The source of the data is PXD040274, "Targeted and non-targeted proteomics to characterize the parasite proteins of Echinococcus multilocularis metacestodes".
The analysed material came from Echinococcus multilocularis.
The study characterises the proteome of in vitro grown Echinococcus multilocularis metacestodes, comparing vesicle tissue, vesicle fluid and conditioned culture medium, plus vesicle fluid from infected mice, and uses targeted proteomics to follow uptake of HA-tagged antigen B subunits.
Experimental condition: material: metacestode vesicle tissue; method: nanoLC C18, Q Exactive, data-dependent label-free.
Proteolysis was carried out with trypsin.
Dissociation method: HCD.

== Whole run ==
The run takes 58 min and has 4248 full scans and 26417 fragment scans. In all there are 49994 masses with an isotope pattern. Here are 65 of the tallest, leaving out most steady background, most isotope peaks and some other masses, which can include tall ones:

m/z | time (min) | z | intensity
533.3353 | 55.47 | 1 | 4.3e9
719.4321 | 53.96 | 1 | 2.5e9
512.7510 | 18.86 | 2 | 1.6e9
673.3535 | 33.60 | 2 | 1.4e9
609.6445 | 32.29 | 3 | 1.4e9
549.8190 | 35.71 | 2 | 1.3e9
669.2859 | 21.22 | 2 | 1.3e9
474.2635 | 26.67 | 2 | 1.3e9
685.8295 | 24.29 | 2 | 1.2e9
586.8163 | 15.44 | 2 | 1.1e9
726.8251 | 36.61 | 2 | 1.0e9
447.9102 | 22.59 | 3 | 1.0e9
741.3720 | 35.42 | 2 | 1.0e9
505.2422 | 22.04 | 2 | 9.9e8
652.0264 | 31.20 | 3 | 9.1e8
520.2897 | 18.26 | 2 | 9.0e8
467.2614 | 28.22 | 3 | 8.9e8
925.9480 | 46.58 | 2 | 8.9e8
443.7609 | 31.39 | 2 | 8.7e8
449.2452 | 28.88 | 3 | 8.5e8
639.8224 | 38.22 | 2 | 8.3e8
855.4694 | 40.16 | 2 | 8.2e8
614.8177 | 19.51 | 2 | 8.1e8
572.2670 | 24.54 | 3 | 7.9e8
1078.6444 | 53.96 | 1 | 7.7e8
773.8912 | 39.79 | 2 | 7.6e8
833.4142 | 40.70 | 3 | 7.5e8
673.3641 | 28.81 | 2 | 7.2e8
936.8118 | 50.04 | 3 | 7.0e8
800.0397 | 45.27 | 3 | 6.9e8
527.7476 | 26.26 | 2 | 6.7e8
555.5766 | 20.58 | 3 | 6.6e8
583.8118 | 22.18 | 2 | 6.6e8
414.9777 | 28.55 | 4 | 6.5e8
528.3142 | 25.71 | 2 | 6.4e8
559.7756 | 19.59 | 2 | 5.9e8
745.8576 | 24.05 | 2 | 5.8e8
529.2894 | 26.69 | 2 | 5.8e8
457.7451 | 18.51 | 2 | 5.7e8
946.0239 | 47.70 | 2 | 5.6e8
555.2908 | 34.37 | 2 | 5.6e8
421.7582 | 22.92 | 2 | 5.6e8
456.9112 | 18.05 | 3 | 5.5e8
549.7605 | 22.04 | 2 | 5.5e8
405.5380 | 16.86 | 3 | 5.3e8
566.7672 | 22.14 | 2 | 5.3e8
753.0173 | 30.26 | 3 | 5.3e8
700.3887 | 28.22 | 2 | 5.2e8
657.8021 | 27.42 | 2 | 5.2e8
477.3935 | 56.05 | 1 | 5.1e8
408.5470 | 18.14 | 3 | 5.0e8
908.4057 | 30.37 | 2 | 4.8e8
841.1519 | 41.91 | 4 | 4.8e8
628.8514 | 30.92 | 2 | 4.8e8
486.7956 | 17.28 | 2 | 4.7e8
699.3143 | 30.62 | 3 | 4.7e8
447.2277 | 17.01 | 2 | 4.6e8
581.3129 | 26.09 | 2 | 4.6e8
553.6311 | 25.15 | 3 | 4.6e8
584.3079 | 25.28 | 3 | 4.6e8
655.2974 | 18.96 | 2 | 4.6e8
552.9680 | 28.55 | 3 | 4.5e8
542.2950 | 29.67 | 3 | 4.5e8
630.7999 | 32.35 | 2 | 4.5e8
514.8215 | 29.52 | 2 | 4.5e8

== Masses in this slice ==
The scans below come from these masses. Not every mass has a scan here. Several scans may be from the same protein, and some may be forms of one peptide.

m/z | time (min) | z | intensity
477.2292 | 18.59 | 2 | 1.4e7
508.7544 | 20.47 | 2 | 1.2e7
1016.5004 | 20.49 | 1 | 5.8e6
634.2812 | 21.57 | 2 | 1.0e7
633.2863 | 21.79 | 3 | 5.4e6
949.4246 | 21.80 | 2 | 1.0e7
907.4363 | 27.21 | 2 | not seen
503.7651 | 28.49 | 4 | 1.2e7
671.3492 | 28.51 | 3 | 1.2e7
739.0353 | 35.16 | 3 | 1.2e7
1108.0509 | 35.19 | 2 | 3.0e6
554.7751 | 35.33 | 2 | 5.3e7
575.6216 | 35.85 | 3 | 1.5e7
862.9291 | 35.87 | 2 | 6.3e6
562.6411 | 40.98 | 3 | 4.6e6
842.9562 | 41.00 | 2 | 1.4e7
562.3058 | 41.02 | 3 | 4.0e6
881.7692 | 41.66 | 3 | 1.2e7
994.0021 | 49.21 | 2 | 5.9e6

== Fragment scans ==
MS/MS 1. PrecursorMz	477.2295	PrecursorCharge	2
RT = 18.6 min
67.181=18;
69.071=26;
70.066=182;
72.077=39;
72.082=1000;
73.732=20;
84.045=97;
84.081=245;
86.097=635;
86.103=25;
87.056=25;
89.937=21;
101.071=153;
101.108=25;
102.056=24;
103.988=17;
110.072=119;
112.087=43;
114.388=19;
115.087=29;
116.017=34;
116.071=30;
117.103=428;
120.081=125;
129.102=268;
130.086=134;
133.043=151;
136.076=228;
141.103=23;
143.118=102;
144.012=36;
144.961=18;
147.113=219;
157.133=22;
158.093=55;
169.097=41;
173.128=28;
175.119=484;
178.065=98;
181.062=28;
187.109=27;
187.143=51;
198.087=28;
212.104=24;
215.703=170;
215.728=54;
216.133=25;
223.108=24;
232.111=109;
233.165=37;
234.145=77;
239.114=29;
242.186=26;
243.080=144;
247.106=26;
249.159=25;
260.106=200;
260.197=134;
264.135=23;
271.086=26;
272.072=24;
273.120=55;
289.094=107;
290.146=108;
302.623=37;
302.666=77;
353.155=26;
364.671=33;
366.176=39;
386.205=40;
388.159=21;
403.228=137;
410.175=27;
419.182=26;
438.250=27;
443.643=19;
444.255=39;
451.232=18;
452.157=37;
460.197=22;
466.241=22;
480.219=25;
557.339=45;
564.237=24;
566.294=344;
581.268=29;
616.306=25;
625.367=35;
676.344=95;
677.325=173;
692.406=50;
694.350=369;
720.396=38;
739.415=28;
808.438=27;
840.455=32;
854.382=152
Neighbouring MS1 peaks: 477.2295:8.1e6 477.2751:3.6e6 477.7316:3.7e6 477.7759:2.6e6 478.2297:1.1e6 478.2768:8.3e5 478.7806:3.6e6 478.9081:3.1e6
Peak assignments: 175.119 -> y1 +R | 290.146 -> y2 +D | 403.228 -> y3 +L | 566.294 -> y4 +Y | 694.350 -> y5 +Q | 854.382 -> y6 +C[+57.0215] | 260.106 -> b2 +VC[+57.0215] | 388.159 -> b3 +Q | 158.093 -> y1-NH3 | 273.120 -> y2-NH3 | 386.205 -> y3-NH3 | 676.344 -> y5-H2O | 677.325 -> y5-NH3 | 419.182 -> y6-NH3++ | 232.111 -> a2 | 289.094 -> internal C[+57.0215]Q | 452.157 -> internal C[+57.0215]QY | 72.082 -> imm(V) | 84.045 -> imm(Q-NH3) | 86.097 -> imm(L/I) | 101.071 -> imm(Q) | 112.087 -> imm(R-NH3) | 133.043 -> imm(C(cam)) | 136.076 -> imm(Y)
Hits: {"VC[+57.0215]QYLDR": "99%"}
Source protein: vesicle-fusing ATPase (EmuJ_000486200, A0A068XZF4)

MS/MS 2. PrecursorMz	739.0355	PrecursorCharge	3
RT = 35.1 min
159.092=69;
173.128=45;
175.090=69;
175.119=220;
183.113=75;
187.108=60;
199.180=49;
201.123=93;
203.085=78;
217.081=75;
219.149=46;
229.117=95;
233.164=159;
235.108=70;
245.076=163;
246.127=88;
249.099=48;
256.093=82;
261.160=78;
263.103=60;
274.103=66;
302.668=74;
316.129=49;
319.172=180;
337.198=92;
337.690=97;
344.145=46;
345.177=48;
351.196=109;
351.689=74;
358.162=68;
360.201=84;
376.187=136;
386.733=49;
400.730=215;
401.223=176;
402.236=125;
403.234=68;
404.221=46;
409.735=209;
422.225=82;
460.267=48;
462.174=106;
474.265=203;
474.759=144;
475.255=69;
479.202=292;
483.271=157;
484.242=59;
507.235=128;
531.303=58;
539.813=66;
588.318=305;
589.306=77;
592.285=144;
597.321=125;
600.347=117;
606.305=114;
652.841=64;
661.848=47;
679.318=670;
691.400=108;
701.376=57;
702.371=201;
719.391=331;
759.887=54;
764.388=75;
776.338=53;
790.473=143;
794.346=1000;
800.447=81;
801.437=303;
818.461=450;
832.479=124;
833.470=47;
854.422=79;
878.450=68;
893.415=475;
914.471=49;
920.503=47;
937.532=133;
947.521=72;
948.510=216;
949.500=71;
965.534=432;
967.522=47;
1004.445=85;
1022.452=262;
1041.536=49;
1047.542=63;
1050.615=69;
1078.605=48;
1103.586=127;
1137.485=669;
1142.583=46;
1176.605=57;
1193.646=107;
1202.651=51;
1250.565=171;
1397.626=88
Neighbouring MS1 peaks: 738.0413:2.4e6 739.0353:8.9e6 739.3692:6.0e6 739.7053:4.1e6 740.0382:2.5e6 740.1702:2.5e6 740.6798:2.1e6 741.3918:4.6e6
Peak assignments: 175.119 -> y1 +R | 319.172 -> y3 +GS | 479.202 -> y4 +C[+57.0215] | 592.285 -> y5 +L | 679.318 -> y6 +S | 794.346 -> y7 +D | 893.415 -> y8 +V | 1022.452 -> y9 +E | 1137.485 -> y10 +D | 1250.565 -> y11 +I | 1397.626 -> y12 +F | 422.225 -> b3 +QHR | 606.305 -> b5 +PS | 719.391 -> b6 +I | 360.201 -> b6++ | 818.461 -> b7 +V | 409.735 -> b7++ | 965.534 -> b8 +F | 483.271 -> b8++ | 1078.605 -> b9 +I | 539.813 -> b9++ | 1193.646 -> b10 +D | 597.321 -> b10++ | 661.848 -> b11++ +E | 462.174 -> y4-NH3 | 776.338 -> y7-H2O | 1004.445 -> y9-H2O | 249.099 -> b2-NH3 | 404.221 -> b3-H2O | 701.376 -> b6-H2O | 702.371 -> b6-NH3 | 351.196 -> b6-H2O++ | 351.689 -> b6-NH3++ | 800.447 -> b7-H2O | 801.437 -> b7-NH3 | 400.730 -> b7-H2O++ | 401.223 -> b7-NH3++ | 947.521 -> b8-H2O | 948.510 -> b8-NH3 | 474.265 -> b8-H2O++ | 474.759 -> b8-NH3++ | 531.303 -> b9-NH3++ | 1176.605 -> b10-NH3 | 588.318 -> b10-H2O++ | 652.841 -> b11-H2O++ | 759.887 -> b13-H2O++ | 691.400 -> a6 | 790.473 -> a7 | 937.532 -> a8 | 1050.615 -> a9 | 173.128 -> internal SI-CO | 183.113 -> internal SI-H2O | 201.123 -> internal SI | 217.081 -> internal DE-CO | 229.117 -> internal ID | 233.164 -> internal FI-CO | 245.076 -> internal DE | 261.160 -> internal FI | 344.145 -> internal DEV | 358.162 -> internal IDE | 376.187 -> internal FID | 475.255 -> internal VFID
Hits: {"QHRPSIVFIDEVDSLC[+57.0215]GSR": "99%"}
Source protein: vesicle-fusing ATPase (EmuJ_000486200, A0A068XZF4)

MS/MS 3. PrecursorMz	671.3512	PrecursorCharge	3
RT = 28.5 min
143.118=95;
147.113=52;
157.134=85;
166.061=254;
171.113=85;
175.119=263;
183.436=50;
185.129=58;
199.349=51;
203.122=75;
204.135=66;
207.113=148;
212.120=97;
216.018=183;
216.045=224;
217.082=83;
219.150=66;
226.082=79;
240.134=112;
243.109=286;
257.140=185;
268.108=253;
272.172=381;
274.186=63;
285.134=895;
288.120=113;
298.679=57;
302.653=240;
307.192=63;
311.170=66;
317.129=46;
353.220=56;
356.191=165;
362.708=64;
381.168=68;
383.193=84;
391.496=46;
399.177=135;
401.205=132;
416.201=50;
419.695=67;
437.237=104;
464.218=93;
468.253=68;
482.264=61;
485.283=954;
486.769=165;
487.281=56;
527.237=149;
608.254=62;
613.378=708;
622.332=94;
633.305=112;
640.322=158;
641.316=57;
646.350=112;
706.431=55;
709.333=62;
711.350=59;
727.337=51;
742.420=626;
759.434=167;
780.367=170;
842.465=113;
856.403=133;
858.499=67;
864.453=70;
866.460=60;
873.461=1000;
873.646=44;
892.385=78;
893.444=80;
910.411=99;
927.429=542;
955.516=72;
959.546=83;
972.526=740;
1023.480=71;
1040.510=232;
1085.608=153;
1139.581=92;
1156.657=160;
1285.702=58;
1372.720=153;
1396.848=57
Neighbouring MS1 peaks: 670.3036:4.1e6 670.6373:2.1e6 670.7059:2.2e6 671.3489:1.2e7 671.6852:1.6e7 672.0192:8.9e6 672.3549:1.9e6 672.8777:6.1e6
Peak assignments: 175.119 -> y1 +R | 274.186 -> y2 +V | 485.283 -> y4 +PN | 613.378 -> y5 +K | 307.192 -> y5++ | 742.420 -> y6 +E | 873.461 -> y7 +M | 437.237 -> y7++ | 972.526 -> y8 +V | 486.769 -> y8++ | 1085.608 -> y9 +I | 1156.657 -> y10 +A | 1285.702 -> y11 +E | 1372.720 -> y12 +S | 864.453 -> y15++ +NQL | 622.332 -> y16+++ +H | 285.134 -> b2 +FH | 399.177 -> b3 +N | 527.237 -> b4 +Q | 640.322 -> b5 +L | 856.403 -> b7 +SE | 927.429 -> b8 +A | 464.218 -> b8++ | 1040.510 -> b9 +I | 1139.581 -> b10 +V | 468.253 -> y4-NH3 | 298.679 -> y5-NH3++ | 362.708 -> y6-H2O++ | 955.516 -> y8-NH3 | 381.168 -> b3-H2O | 709.333 -> b6-H2O | 419.695 -> b7-H2O++ | 910.411 -> b8-NH3 | 1023.480 -> b9-NH3 | 257.140 -> a2 | 157.134 -> internal AI-CO | 185.129 -> internal AI | 217.082 -> internal SE | 243.109 -> internal NQ | 288.120 -> internal SEA | 311.170 -> internal PNV | 356.191 -> internal NQL | 401.205 -> internal LSEA
Hits: {"FHNQLSEAIVMEKPNVR": "99%"}
Source protein: vesicle-fusing ATPase (EmuJ_000486200, A0A068XZF4)

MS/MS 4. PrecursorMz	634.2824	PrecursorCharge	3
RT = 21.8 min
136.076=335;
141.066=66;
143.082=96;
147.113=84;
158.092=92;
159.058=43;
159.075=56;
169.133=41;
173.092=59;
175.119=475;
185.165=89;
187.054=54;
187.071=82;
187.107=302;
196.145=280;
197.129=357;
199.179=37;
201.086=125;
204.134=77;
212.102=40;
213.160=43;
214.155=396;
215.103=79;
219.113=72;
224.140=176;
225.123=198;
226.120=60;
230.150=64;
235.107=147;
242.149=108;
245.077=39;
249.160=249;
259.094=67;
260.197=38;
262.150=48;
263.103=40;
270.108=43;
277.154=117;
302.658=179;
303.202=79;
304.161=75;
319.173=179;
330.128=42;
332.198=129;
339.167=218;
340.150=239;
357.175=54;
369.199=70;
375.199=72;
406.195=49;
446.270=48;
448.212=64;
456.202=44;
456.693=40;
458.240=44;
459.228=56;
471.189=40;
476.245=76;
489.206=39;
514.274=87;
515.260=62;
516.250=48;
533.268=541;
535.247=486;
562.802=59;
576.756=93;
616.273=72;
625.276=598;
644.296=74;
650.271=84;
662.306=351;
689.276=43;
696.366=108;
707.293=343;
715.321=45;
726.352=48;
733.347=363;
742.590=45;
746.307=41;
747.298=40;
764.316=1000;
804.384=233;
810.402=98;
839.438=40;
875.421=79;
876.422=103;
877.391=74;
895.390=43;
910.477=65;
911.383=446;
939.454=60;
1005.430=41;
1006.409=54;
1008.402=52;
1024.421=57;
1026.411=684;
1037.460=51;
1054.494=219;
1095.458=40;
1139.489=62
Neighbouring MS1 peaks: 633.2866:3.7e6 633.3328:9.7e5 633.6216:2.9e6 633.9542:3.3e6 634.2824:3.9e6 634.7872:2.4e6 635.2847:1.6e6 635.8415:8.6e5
Peak assignments: 175.119 -> y1 +R | 304.161 -> y2 +E | 375.199 -> y3 +A | 476.245 -> y4 +T | 533.268 -> y5 +G | 662.306 -> y6 +E | 733.347 -> y7 +A | 804.384 -> y8 +A | 875.421 -> y9 +A | 277.154 -> b2 +YL | 406.195 -> b3 +E | 158.092 -> y1-NH3 | 458.240 -> y4-H2O | 515.260 -> y5-H2O | 644.296 -> y6-H2O | 1006.409 -> b9-H2O | 249.160 -> a2 | 330.128 -> internal EEA | 136.076 -> imm(Y) | 876.422 -> y9 13C
Hits: {"YLESN[+0.9840]TGEEAAAEGTAER with an M+2 precursor": "90%"}
Source protein: vesicle-fusing ATPase (EmuJ_000486200, A0A068XZF4)

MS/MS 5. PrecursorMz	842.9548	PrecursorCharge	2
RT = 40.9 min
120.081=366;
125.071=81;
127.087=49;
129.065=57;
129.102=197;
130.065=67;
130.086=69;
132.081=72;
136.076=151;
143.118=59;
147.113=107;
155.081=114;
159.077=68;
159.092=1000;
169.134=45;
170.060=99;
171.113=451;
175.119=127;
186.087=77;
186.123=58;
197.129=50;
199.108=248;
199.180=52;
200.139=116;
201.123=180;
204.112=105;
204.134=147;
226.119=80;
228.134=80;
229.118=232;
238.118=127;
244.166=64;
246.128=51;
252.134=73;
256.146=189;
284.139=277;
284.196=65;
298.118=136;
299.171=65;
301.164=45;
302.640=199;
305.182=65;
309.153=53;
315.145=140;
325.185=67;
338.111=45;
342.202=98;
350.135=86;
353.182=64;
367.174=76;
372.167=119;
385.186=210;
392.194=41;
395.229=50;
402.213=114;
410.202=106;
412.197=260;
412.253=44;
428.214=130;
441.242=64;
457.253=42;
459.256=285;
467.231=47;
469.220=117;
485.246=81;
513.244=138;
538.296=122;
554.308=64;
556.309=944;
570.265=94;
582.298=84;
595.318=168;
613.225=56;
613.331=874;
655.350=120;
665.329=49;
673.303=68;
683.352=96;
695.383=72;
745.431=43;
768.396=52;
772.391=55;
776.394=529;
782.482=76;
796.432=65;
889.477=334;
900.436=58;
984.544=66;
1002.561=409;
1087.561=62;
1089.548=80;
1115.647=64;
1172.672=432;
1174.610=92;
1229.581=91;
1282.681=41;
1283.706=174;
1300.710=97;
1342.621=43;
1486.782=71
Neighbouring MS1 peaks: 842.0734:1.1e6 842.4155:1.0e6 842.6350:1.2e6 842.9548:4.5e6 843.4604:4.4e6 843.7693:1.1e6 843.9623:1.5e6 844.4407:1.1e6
Peak assignments: 147.113 -> y1 +K | 204.134 -> y2 +G | 305.182 -> y3 +T | 459.256 -> y5 +PG | 556.309 -> y6 +P | 613.331 -> y7 +G | 776.394 -> y8 +Y | 889.477 -> y9 +L | 1002.561 -> y10 +L | 1115.647 -> y11 +I | 1172.672 -> y12 +G | 199.108 -> b2 +TP | 385.186 -> b3 +W | 513.244 -> b4 +Q | 570.265 -> b5 +G | 683.352 -> b6 +I | 796.432 -> b7 +L | 129.102 -> y1-H2O | 130.086 -> y1-NH3 | 186.123 -> y2-H2O | 441.242 -> y5-H2O | 538.296 -> y6-H2O | 595.318 -> y7-H2O | 984.544 -> y10-H2O | 1283.706 -> y13-NH3 | 367.174 -> b3-H2O | 171.113 -> a2 | 127.087 -> internal GP-CO | 155.081 -> internal GP | 159.077 -> internal GT | 186.087 -> internal QG | 252.134 -> internal GPP | 256.146 -> internal PW-CO | 284.139 -> internal PW | 284.196 -> internal GIL | 299.171 -> internal QGI | 309.153 -> internal GPPG | 315.145 -> internal WQ | 353.182 -> internal PPGT | 372.167 -> internal WQG | 410.202 -> internal PPGTG | 412.197 -> internal PWQ | 412.253 -> internal QGIL | 469.220 -> internal PWQG | 695.383 -> internal PWQGIL | 136.076 -> imm(Y) | 159.092 -> imm(W)
Hits: {"TPWQGILLYGPPGTGK": "99%"}
Source protein: vesicle-fusing ATPase (EmuJ_000486200, A0A068XZF4)

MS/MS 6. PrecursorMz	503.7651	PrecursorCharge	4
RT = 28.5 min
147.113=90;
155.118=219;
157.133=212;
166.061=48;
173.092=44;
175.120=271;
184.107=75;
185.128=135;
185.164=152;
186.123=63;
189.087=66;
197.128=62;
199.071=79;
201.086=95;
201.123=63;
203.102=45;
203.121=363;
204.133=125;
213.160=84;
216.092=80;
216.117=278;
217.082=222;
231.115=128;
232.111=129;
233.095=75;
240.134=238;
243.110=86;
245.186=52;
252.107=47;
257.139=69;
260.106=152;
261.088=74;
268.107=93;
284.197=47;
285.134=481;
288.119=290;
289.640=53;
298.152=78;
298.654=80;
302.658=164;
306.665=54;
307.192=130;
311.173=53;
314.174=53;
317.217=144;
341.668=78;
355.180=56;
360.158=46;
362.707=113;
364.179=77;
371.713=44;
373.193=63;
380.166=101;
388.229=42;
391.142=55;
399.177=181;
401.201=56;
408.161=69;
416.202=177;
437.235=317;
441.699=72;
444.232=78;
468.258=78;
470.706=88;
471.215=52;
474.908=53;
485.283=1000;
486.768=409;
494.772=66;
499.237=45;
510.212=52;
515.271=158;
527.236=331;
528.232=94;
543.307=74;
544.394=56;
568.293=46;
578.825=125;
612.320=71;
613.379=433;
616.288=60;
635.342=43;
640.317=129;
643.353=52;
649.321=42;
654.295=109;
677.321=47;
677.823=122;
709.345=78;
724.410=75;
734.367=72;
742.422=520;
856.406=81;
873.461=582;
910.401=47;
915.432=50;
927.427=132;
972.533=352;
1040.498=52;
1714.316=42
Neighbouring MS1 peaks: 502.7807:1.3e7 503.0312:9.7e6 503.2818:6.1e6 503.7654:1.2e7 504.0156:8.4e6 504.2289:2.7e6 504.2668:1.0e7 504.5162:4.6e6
The same neutral mass as scan 3, in a different charge state and at about the same time. The peaks in common include that scan's y4, y5, y5++, y6, y7, y7++, y8 and y8++.
Peak assignments: 175.120 -> y1 +R | 388.229 -> y3 +NV | 485.283 -> y4 +P | 613.379 -> y5 +K | 307.192 -> y5++ | 742.422 -> y6 +E | 371.713 -> y6++ | 873.461 -> y7 +M | 437.235 -> y7++ | 972.533 -> y8 +V | 486.768 -> y8++ | 543.307 -> y9++ +I | 578.825 -> y10++ +A | 643.353 -> y11++ +E | 285.134 -> b2 +FH | 399.177 -> b3 +N | 527.236 -> b4 +Q | 640.317 -> b5 +L | 364.179 -> b6++ +S | 856.406 -> b7 +E | 927.427 -> b8 +A | 468.258 -> y4-NH3 | 724.410 -> y6-H2O | 362.707 -> y6-H2O++ | 510.212 -> b4-NH3 | 709.345 -> b6-H2O | 355.180 -> b6-H2O++ | 910.401 -> b8-NH3 | 257.139 -> a2 | 499.237 -> a4 | 612.320 -> a5 | 157.133 -> internal AI-CO | 173.092 -> internal EA-CO | 185.128 -> internal AI | 185.164 -> internal IV-CO | 189.087 -> internal SE-CO | 199.071 -> internal SE-H2O | 201.086 -> internal EA | 201.123 -> internal LS | 203.121 -> internal VM-CO | 213.160 -> internal IV | 217.082 -> internal SE | 231.115 -> internal VM | 233.095 -> internal ME-CO | 243.110 -> internal NQ | 252.107 -> internal HN | 261.088 -> internal ME | 284.197 -> internal AIV | 288.119 -> internal SEA | 311.173 -> internal PNV | 360.158 -> internal VME | 380.166 -> internal HNQ | 401.201 -> internal LSEA
Hits: {"FHNQLSEAIVMEKPNVR": "99%"}
Source protein: vesicle-fusing ATPase (EmuJ_000486200, A0A068XZF4)

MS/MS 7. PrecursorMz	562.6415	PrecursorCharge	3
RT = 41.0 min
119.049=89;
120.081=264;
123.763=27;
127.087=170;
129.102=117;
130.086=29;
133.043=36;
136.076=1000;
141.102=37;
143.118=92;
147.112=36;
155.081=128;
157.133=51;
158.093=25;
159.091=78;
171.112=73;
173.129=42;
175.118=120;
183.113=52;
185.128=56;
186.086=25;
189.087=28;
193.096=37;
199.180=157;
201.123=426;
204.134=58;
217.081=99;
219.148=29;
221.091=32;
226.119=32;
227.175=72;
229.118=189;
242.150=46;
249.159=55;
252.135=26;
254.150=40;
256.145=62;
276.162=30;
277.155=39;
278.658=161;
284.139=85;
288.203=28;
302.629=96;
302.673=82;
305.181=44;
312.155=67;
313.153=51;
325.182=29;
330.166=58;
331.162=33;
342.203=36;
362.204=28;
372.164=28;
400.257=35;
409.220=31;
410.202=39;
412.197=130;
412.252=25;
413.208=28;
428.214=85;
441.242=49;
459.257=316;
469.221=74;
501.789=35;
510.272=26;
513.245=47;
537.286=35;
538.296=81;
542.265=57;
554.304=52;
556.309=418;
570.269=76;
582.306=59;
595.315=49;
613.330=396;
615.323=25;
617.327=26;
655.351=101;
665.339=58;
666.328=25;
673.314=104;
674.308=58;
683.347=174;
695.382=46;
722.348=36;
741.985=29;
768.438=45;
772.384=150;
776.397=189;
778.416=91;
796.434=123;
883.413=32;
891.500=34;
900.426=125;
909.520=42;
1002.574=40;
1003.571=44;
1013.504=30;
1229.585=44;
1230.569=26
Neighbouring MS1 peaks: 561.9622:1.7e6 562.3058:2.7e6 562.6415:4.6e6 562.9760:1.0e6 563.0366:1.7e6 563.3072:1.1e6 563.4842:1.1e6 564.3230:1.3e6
Peak assignments: 147.112 -> y1 +K | 204.134 -> y2 +G | 305.181 -> y3 +T | 362.204 -> y4 +G | 459.257 -> y5 +P | 556.309 -> y6 +P | 278.658 -> y6++ | 613.330 -> y7 +G | 776.397 -> y8 +Y | 501.789 -> y10++ +LL | 513.245 -> b4 | 570.269 -> b5 +G | 683.347 -> b6 +I | 796.434 -> b7 +L | 909.520 -> b8 +L | 129.102 -> y1-H2O | 130.086 -> y1-NH3 | 441.242 -> y5-H2O | 538.296 -> y6-H2O | 595.315 -> y7-H2O | 665.339 -> b6-H2O | 666.328 -> b6-NH3 | 891.500 -> b8-H2O | 171.112 -> a2 | 768.438 -> a7 | 127.087 -> internal GP-CO | 155.081 -> internal GP | 158.093 -> internal QG-CO | 186.086 -> internal QG | 193.096 -> internal YG-CO | 199.180 -> internal IL-CO | 221.091 -> internal YG | 227.175 -> internal IL | 249.159 -> internal LY-CO | 252.135 -> internal GPP | 256.145 -> internal PW-CO | 277.155 -> internal LY | 284.139 -> internal PW | 313.153 -> internal PGTG | 372.164 -> internal WQG | 410.202 -> internal PPGTG | 412.197 -> internal PWQ | 412.252 -> internal QGIL | 469.221 -> internal PWQG | 582.306 -> internal PWQGI | 695.382 -> internal PWQGIL | 136.076 -> imm(Y) | 159.091 -> imm(W)
Hits: {"TPWQGILLYGPPGTGK with an M+1 precursor": "99%"}
Source protein: vesicle-fusing ATPase (EmuJ_000486200, A0A068XZF4)

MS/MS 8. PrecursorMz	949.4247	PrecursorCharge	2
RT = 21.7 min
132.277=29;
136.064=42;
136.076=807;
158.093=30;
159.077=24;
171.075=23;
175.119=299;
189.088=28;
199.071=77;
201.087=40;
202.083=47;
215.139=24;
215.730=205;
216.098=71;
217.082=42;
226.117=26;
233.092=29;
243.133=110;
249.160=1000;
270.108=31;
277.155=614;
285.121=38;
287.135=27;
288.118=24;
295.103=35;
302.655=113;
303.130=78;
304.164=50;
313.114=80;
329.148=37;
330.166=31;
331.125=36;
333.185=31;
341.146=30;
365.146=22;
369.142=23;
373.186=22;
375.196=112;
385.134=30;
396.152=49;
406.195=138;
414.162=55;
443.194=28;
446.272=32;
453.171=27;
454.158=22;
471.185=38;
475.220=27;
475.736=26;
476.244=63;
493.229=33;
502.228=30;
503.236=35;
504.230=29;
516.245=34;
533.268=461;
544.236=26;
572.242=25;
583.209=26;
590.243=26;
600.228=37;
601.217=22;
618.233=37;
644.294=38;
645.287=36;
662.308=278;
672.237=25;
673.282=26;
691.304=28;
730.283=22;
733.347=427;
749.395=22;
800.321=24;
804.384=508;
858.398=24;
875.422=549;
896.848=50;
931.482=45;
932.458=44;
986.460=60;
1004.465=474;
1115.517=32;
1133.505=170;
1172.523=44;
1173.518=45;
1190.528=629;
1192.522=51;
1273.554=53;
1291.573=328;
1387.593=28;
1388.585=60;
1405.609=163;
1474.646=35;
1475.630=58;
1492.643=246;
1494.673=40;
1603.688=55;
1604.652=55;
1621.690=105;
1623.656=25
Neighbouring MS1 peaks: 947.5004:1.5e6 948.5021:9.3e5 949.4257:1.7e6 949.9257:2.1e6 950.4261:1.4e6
Peak assignments: 175.119 -> y1 +R | 304.164 -> y2 +E | 375.196 -> y3 +A | 476.244 -> y4 +T | 533.268 -> y5 +G | 662.308 -> y6 +E | 733.347 -> y7 +A | 804.384 -> y8 +A | 875.422 -> y9 +A | 1004.465 -> y10 +E | 1133.505 -> y11 +E | 1190.528 -> y12 +G | 1291.573 -> y13 +T | 1405.609 -> y14 +N | 1492.643 -> y15 +S | 1621.690 -> y16 +E | 277.155 -> b2 +YL | 406.195 -> b3 +E | 493.229 -> b4 +S | 158.093 -> y1-NH3 | 287.135 -> y2-NH3 | 516.245 -> y5-NH3 | 644.294 -> y6-H2O | 645.287 -> y6-NH3 | 858.398 -> y9-NH3 | 986.460 -> y10-H2O | 1172.523 -> y12-H2O | 1273.554 -> y13-H2O | 1388.585 -> y14-NH3 | 1474.646 -> y15-H2O | 1475.630 -> y15-NH3 | 1603.688 -> y16-H2O | 1604.652 -> y16-NH3 | 475.220 -> b4-H2O | 590.243 -> b5-NH3 | 249.160 -> a2 | 159.077 -> internal TG | 189.088 -> internal ES-CO | 199.071 -> internal ES-H2O | 201.087 -> internal EA | 202.083 -> internal SN | 215.139 -> internal LE-CO | 216.098 -> internal NT | 217.082 -> internal ES | 243.133 -> internal LE | 270.108 -> internal TGE-H2O | 285.121 -> internal SNT-H2O | 288.118 -> internal TGE | 303.130 -> internal SNT | 313.114 -> internal ESN-H2O | 330.166 -> internal LES | 331.125 -> internal ESN | 136.076 -> imm(Y) | 1173.518 -> y12-H2O 13C
Hits: {"YLESNTGEEAAAEGTAER": "99%"}
Source protein: vesicle-fusing ATPase (EmuJ_000486200, A0A068XZF4)

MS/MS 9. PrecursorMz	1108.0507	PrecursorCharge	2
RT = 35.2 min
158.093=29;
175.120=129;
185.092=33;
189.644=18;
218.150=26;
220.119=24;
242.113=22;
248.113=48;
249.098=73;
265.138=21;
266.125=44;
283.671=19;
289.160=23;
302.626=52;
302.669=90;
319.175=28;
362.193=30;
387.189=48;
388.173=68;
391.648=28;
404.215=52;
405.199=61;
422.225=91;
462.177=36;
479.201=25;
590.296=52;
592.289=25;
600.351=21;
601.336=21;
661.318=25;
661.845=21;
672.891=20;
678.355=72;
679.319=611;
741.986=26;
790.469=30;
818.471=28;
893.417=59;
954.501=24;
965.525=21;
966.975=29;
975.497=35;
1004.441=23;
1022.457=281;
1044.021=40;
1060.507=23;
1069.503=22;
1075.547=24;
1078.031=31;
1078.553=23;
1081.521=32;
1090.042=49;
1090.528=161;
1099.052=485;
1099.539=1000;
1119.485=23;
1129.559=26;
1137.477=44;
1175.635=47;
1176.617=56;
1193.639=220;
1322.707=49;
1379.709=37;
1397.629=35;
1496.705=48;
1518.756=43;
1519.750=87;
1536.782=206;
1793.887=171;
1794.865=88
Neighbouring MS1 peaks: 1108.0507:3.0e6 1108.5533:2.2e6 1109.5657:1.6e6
Same neutral mass as scan 2, at another charge and at about the same time. Shared peaks include that scan's y3, y4, y5, y6, y8, y9, y10 and y12.
Peak assignments: 175.120 -> y1 +R | 319.175 -> y3 +GS | 479.201 -> y4 +C[+57.0215] | 592.289 -> y5 +L | 679.319 -> y6 +S | 893.417 -> y8 +VD | 1022.457 -> y9 +E | 1137.477 -> y10 +D | 1397.629 -> y12 +FI | 1496.705 -> y13 +V | 1793.887 -> y16 +PSI | 975.497 -> y17++ +R | 1044.021 -> y18++ +H | 266.125 -> b2 +QH | 422.225 -> b3 +R | 818.471 -> b7 | 965.525 -> b8 +F | 1193.639 -> b10 +ID | 1322.707 -> b11 +E | 661.845 -> b11++ | 1536.782 -> b13 +VD | 158.093 -> y1-NH3 | 462.177 -> y4-NH3 | 661.318 -> y6-H2O | 1004.441 -> y9-H2O | 1119.485 -> y10-H2O | 966.975 -> y17-NH3++ | 248.113 -> b2-H2O | 249.098 -> b2-NH3 | 404.215 -> b3-H2O | 405.199 -> b3-NH3 | 1175.635 -> b10-H2O | 1176.617 -> b10-NH3 | 1518.756 -> b13-H2O | 1519.750 -> b13-NH3 | 790.469 -> a7 | 1099.052 -> precursor-H2O++ | 1099.539 -> precursor-NH3++ | 185.092 -> internal PS
Hits: {"QHRPSIVFIDEVDSLC[+57.0215]GSR": "99%"}
Source protein: vesicle-fusing ATPase (EmuJ_000486200, A0A068XZF4)

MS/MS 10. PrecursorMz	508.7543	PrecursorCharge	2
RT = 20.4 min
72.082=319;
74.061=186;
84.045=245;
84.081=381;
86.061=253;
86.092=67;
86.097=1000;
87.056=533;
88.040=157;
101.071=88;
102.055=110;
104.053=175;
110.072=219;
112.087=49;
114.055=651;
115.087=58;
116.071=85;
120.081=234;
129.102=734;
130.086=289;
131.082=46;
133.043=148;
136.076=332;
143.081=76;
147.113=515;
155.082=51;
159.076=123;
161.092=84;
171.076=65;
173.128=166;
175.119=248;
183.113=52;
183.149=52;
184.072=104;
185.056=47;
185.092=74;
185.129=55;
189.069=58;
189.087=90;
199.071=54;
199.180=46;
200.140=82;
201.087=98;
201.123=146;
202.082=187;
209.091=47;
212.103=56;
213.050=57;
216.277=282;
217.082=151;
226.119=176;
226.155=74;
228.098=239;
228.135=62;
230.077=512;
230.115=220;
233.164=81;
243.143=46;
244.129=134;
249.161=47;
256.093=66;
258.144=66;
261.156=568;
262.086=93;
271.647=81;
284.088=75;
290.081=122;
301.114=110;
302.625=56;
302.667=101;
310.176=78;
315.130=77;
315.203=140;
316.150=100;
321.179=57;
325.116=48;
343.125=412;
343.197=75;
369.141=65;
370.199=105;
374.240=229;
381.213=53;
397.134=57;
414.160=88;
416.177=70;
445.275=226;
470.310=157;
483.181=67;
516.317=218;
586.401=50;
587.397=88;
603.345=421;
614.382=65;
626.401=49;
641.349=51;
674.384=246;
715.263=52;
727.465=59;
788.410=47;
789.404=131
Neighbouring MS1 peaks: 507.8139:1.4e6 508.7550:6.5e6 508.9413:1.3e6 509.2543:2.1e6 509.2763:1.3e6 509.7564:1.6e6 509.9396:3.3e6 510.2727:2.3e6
Peak assignments: 147.113 -> y1 +K | 261.156 -> y2 +N | 374.240 -> y3 +L | 445.275 -> y4 +A | 516.317 -> y5 +A | 603.345 -> y6 +S | 674.384 -> y7 +A | 789.404 -> y8 +D | 114.055 -> b1 +[+42.0106]-A | 228.098 -> b2 +N | 343.125 -> b3 +D | 414.160 -> b4 +A | 129.102 -> y1-H2O | 130.086 -> y1-NH3 | 243.143 -> y2-H2O | 244.129 -> y2-NH3 | 325.116 -> b3-H2O | 397.134 -> b4-NH3 | 483.181 -> b5-H2O | 86.061 -> a1 | 315.130 -> a3 | 212.103 -> internal ASA-H2O | 230.115 -> internal ASA | 301.114 -> internal NDA | 343.197 -> internal SAAL | 84.081 -> imm(K-NH3) | 86.097 -> imm(L/I) | 87.056 -> imm(N) | 88.040 -> imm(D)
Hits: {"[+42.0106]-ANDASAALNK": "99%"}
Source protein: vesicle-fusing ATPase (EmuJ_000486200, A0A068XZF4)

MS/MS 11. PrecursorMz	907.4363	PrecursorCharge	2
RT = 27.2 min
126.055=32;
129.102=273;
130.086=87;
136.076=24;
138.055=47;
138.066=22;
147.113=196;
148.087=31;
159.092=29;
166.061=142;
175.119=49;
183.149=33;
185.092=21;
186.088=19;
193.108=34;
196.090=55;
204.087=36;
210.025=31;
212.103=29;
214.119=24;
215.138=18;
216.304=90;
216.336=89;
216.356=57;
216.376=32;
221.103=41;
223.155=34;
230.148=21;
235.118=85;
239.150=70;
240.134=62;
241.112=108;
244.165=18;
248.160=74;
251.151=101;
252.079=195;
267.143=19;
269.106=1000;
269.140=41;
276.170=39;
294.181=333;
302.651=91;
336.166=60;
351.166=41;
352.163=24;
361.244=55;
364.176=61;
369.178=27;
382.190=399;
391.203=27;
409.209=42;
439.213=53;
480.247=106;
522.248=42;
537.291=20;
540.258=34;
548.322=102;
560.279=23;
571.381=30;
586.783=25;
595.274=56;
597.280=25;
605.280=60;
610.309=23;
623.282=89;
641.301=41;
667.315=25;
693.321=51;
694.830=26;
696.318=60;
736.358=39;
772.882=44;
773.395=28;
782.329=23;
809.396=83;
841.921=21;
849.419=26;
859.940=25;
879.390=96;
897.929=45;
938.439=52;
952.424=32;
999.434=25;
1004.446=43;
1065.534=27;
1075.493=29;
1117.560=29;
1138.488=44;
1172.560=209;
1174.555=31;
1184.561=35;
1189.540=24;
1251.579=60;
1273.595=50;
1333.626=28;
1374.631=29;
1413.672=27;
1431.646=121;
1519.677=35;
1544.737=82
Peak assignments: 147.113 -> y1 +K | 294.181 -> y2 +F | 409.209 -> y3 +D | 480.247 -> y4 +A | 595.274 -> y5 +D | 696.318 -> y6 +T | 809.396 -> y7 +L | 938.439 -> y8 +E | 1075.493 -> y9 +H | 1172.560 -> y10 +P | 586.783 -> y10++ | 1273.595 -> y11 +T | 1374.631 -> y12 +T | 1431.646 -> y13 +G | 1544.737 -> y14 +L | 772.882 -> y14++ | 269.106 -> b2 +MH | 382.190 -> b3 +L | 439.213 -> b4 +G | 540.258 -> b5 +T | 641.301 -> b6 +T | 1004.446 -> b9 +PHE | 1117.560 -> b10 +L | 1333.626 -> b12 +TD | 667.315 -> b12++ | 1519.677 -> b14 +AD | 129.102 -> y1-H2O | 130.086 -> y1-NH3 | 276.170 -> y2-H2O | 391.203 -> y3-H2O | 1413.672 -> y13-H2O | 364.176 -> b3-H2O | 522.248 -> b5-H2O | 241.112 -> a2 | 897.929 -> precursor-H2O++ | 215.138 -> internal LT | 223.155 -> internal HL-CO | 235.118 -> internal PH | 251.151 -> internal HL | 336.166 -> internal TPH | 693.321 -> internal PHELTD
Hits: {"MHLGTTPHELTDADFK with an M+1 precursor": "99%"}
Source protein: vesicle-fusing ATPase (EmuJ_000486200, A0A068XZF4)

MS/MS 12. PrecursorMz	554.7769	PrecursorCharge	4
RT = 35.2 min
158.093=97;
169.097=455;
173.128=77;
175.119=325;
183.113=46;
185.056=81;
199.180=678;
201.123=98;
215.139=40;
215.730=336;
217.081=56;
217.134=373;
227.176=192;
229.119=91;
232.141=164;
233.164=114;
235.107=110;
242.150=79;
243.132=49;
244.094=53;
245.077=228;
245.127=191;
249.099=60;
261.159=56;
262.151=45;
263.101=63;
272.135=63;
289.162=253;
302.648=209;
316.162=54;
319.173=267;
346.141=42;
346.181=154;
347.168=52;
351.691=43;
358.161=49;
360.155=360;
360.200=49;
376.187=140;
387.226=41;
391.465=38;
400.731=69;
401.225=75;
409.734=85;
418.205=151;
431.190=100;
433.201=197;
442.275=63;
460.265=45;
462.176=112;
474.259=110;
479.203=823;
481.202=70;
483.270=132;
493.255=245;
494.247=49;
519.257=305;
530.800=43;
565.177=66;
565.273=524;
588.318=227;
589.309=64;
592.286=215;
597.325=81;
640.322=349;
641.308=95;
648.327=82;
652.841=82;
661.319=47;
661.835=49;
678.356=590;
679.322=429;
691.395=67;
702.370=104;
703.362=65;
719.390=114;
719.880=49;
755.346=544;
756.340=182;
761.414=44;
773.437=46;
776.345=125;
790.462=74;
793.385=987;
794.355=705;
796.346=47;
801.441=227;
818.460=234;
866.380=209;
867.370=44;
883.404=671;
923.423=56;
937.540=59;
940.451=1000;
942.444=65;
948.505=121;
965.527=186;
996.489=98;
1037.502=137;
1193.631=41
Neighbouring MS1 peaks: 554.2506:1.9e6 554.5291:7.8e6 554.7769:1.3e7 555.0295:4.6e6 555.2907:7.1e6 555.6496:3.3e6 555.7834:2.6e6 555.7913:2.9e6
Peak assignments: 175.119 -> y1 +R | 262.151 -> y2 +S | 319.173 -> y3 +G | 479.203 -> y4 +C[+57.0215] | 592.286 -> y5 +L | 679.322 -> y6 +S | 794.355 -> y7 +D | 719.390 -> b6 | 360.200 -> b6++ | 818.460 -> b7 +V | 409.734 -> b7++ | 965.527 -> b8 +F | 483.270 -> b8++ | 1193.631 -> b10 +ID | 597.325 -> b10++ | 661.835 -> b11++ +E | 158.093 -> y1-NH3 | 245.127 -> y2-NH3 | 462.176 -> y4-NH3 | 661.319 -> y6-H2O | 776.345 -> y7-H2O | 249.099 -> b2-NH3 | 702.370 -> b6-NH3 | 351.691 -> b6-NH3++ | 801.441 -> b7-NH3 | 400.731 -> b7-H2O++ | 401.225 -> b7-NH3++ | 948.505 -> b8-NH3 | 474.259 -> b8-H2O++ | 530.800 -> b9-H2O++ | 588.318 -> b10-H2O++ | 652.841 -> b11-H2O++ | 940.451 -> b16-NH3++ | 691.395 -> a6 | 790.462 -> a7 | 937.540 -> a8 | 358.161 -> internal IDE | 376.187 -> internal FID
Hits: {"QHRPSIVFIDEVDSLC[+57.0215]GSR with an M+1 precursor": "99%"}
Source protein: vesicle-fusing ATPase (EmuJ_000486200, A0A068XZF4)

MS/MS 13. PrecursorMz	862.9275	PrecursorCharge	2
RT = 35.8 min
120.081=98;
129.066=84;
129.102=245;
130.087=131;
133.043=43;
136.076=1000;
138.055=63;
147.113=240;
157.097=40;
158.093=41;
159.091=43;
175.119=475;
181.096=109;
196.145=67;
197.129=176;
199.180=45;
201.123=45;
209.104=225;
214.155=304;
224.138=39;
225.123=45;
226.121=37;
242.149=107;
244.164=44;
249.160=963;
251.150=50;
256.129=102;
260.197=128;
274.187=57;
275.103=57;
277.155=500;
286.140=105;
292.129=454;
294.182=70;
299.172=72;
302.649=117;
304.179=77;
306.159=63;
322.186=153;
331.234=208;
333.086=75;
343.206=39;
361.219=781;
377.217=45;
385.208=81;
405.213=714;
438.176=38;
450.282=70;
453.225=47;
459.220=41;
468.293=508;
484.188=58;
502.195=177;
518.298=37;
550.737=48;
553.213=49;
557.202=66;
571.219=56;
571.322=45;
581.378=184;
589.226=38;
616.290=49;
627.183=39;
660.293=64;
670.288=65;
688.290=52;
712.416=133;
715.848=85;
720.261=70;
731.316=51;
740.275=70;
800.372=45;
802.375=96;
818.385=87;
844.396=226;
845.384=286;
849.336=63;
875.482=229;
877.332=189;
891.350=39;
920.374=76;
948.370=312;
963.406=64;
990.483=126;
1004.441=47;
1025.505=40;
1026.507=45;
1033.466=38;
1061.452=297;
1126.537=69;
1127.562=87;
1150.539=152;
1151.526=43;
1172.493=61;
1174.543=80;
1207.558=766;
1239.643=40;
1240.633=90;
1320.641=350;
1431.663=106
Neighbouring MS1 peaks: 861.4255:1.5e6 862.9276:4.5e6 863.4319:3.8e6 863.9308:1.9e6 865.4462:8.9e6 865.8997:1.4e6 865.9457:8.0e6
Peak assignments: 147.113 -> y1 +K | 260.197 -> y2 +L | 331.234 -> y3 +A | 468.293 -> y4 +H | 581.378 -> y5 +L | 712.416 -> y6 +M | 875.482 -> y7 +Y | 1150.539 -> y9 +C[+57.0215]D | 1207.558 -> y10 +G | 1320.641 -> y11 +I | 277.155 -> b2 +LY | 405.213 -> b3 +Q | 518.298 -> b4 +I | 129.102 -> y1-H2O | 130.087 -> y1-NH3 | 450.282 -> y4-H2O | 715.848 -> y12-H2O++ | 249.160 -> a2 | 377.217 -> a3 | 209.104 -> internal HA | 214.155 -> internal QI-CO | 242.149 -> internal QI | 251.150 -> internal LH | 292.129 -> internal YQ | 299.172 -> internal QIG | 322.186 -> internal LHA | 333.086 -> internal GC[+57.0215]D | 453.225 -> internal MLHA | 133.043 -> imm(C(cam)) | 136.076 -> imm(Y)
Hits: {"LYQIGC[+57.0215]DYMLHALK": "99%"}
Source protein: vesicle-fusing ATPase (EmuJ_000486200, A0A068XZF4)

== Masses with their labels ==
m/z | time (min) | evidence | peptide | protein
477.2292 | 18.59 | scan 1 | VC[+57.0215]QYLDR | vesicle-fusing ATPase (A0A068XZF4)
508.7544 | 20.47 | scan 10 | [+42.0106]-ANDASAALNK | vesicle-fusing ATPase (A0A068XZF4)
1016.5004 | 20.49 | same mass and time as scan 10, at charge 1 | [+42.0106]-ANDASAALNK | vesicle-fusing ATPase (A0A068XZF4)
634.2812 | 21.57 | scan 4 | YLESN[+0.9840]TGEEAAAEGTAER with an M+2 precursor | vesicle-fusing ATPase (A0A068XZF4)
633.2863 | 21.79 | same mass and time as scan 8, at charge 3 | YLESNTGEEAAAEGTAER | vesicle-fusing ATPase (A0A068XZF4)
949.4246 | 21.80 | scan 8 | YLESNTGEEAAAEGTAER | vesicle-fusing ATPase (A0A068XZF4)
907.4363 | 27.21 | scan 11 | MHLGTTPHELTDADFK with an M+1 precursor | vesicle-fusing ATPase (A0A068XZF4)
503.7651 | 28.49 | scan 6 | FHNQLSEAIVMEKPNVR | vesicle-fusing ATPase (A0A068XZF4)
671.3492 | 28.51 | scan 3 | FHNQLSEAIVMEKPNVR | vesicle-fusing ATPase (A0A068XZF4)
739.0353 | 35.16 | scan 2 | QHRPSIVFIDEVDSLC[+57.0215]GSR | vesicle-fusing ATPase (A0A068XZF4)
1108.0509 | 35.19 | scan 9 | QHRPSIVFIDEVDSLC[+57.0215]GSR | vesicle-fusing ATPase (A0A068XZF4)
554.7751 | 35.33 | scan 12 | QHRPSIVFIDEVDSLC[+57.0215]GSR with an M+1 precursor | vesicle-fusing ATPase (A0A068XZF4)
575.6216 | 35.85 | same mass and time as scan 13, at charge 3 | LYQIGC[+57.0215]DYMLHALK | vesicle-fusing ATPase (A0A068XZF4)
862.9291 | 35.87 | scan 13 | LYQIGC[+57.0215]DYMLHALK | vesicle-fusing ATPase (A0A068XZF4)
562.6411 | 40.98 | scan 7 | TPWQGILLYGPPGTGK with an M+1 precursor | vesicle-fusing ATPase (A0A068XZF4)
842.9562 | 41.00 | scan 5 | TPWQGILLYGPPGTGK | vesicle-fusing ATPase (A0A068XZF4)
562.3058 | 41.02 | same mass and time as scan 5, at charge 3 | TPWQGILLYGPPGTGK | vesicle-fusing ATPase (A0A068XZF4)
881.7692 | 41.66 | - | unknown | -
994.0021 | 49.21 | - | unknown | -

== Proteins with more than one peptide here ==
- Scans 1, 2, 3, 4, 5, 6, 7, 8, 9, 10, 11, 12 and 13: 8 peptides of vesicle-fusing ATPase (EmuJ_000486200, A0A068XZF4). These scans cover residues 2-11, 34-47, 63-69, 76-93, 109-125, 158-173, 218-236 and 305-320 of its 437 residues.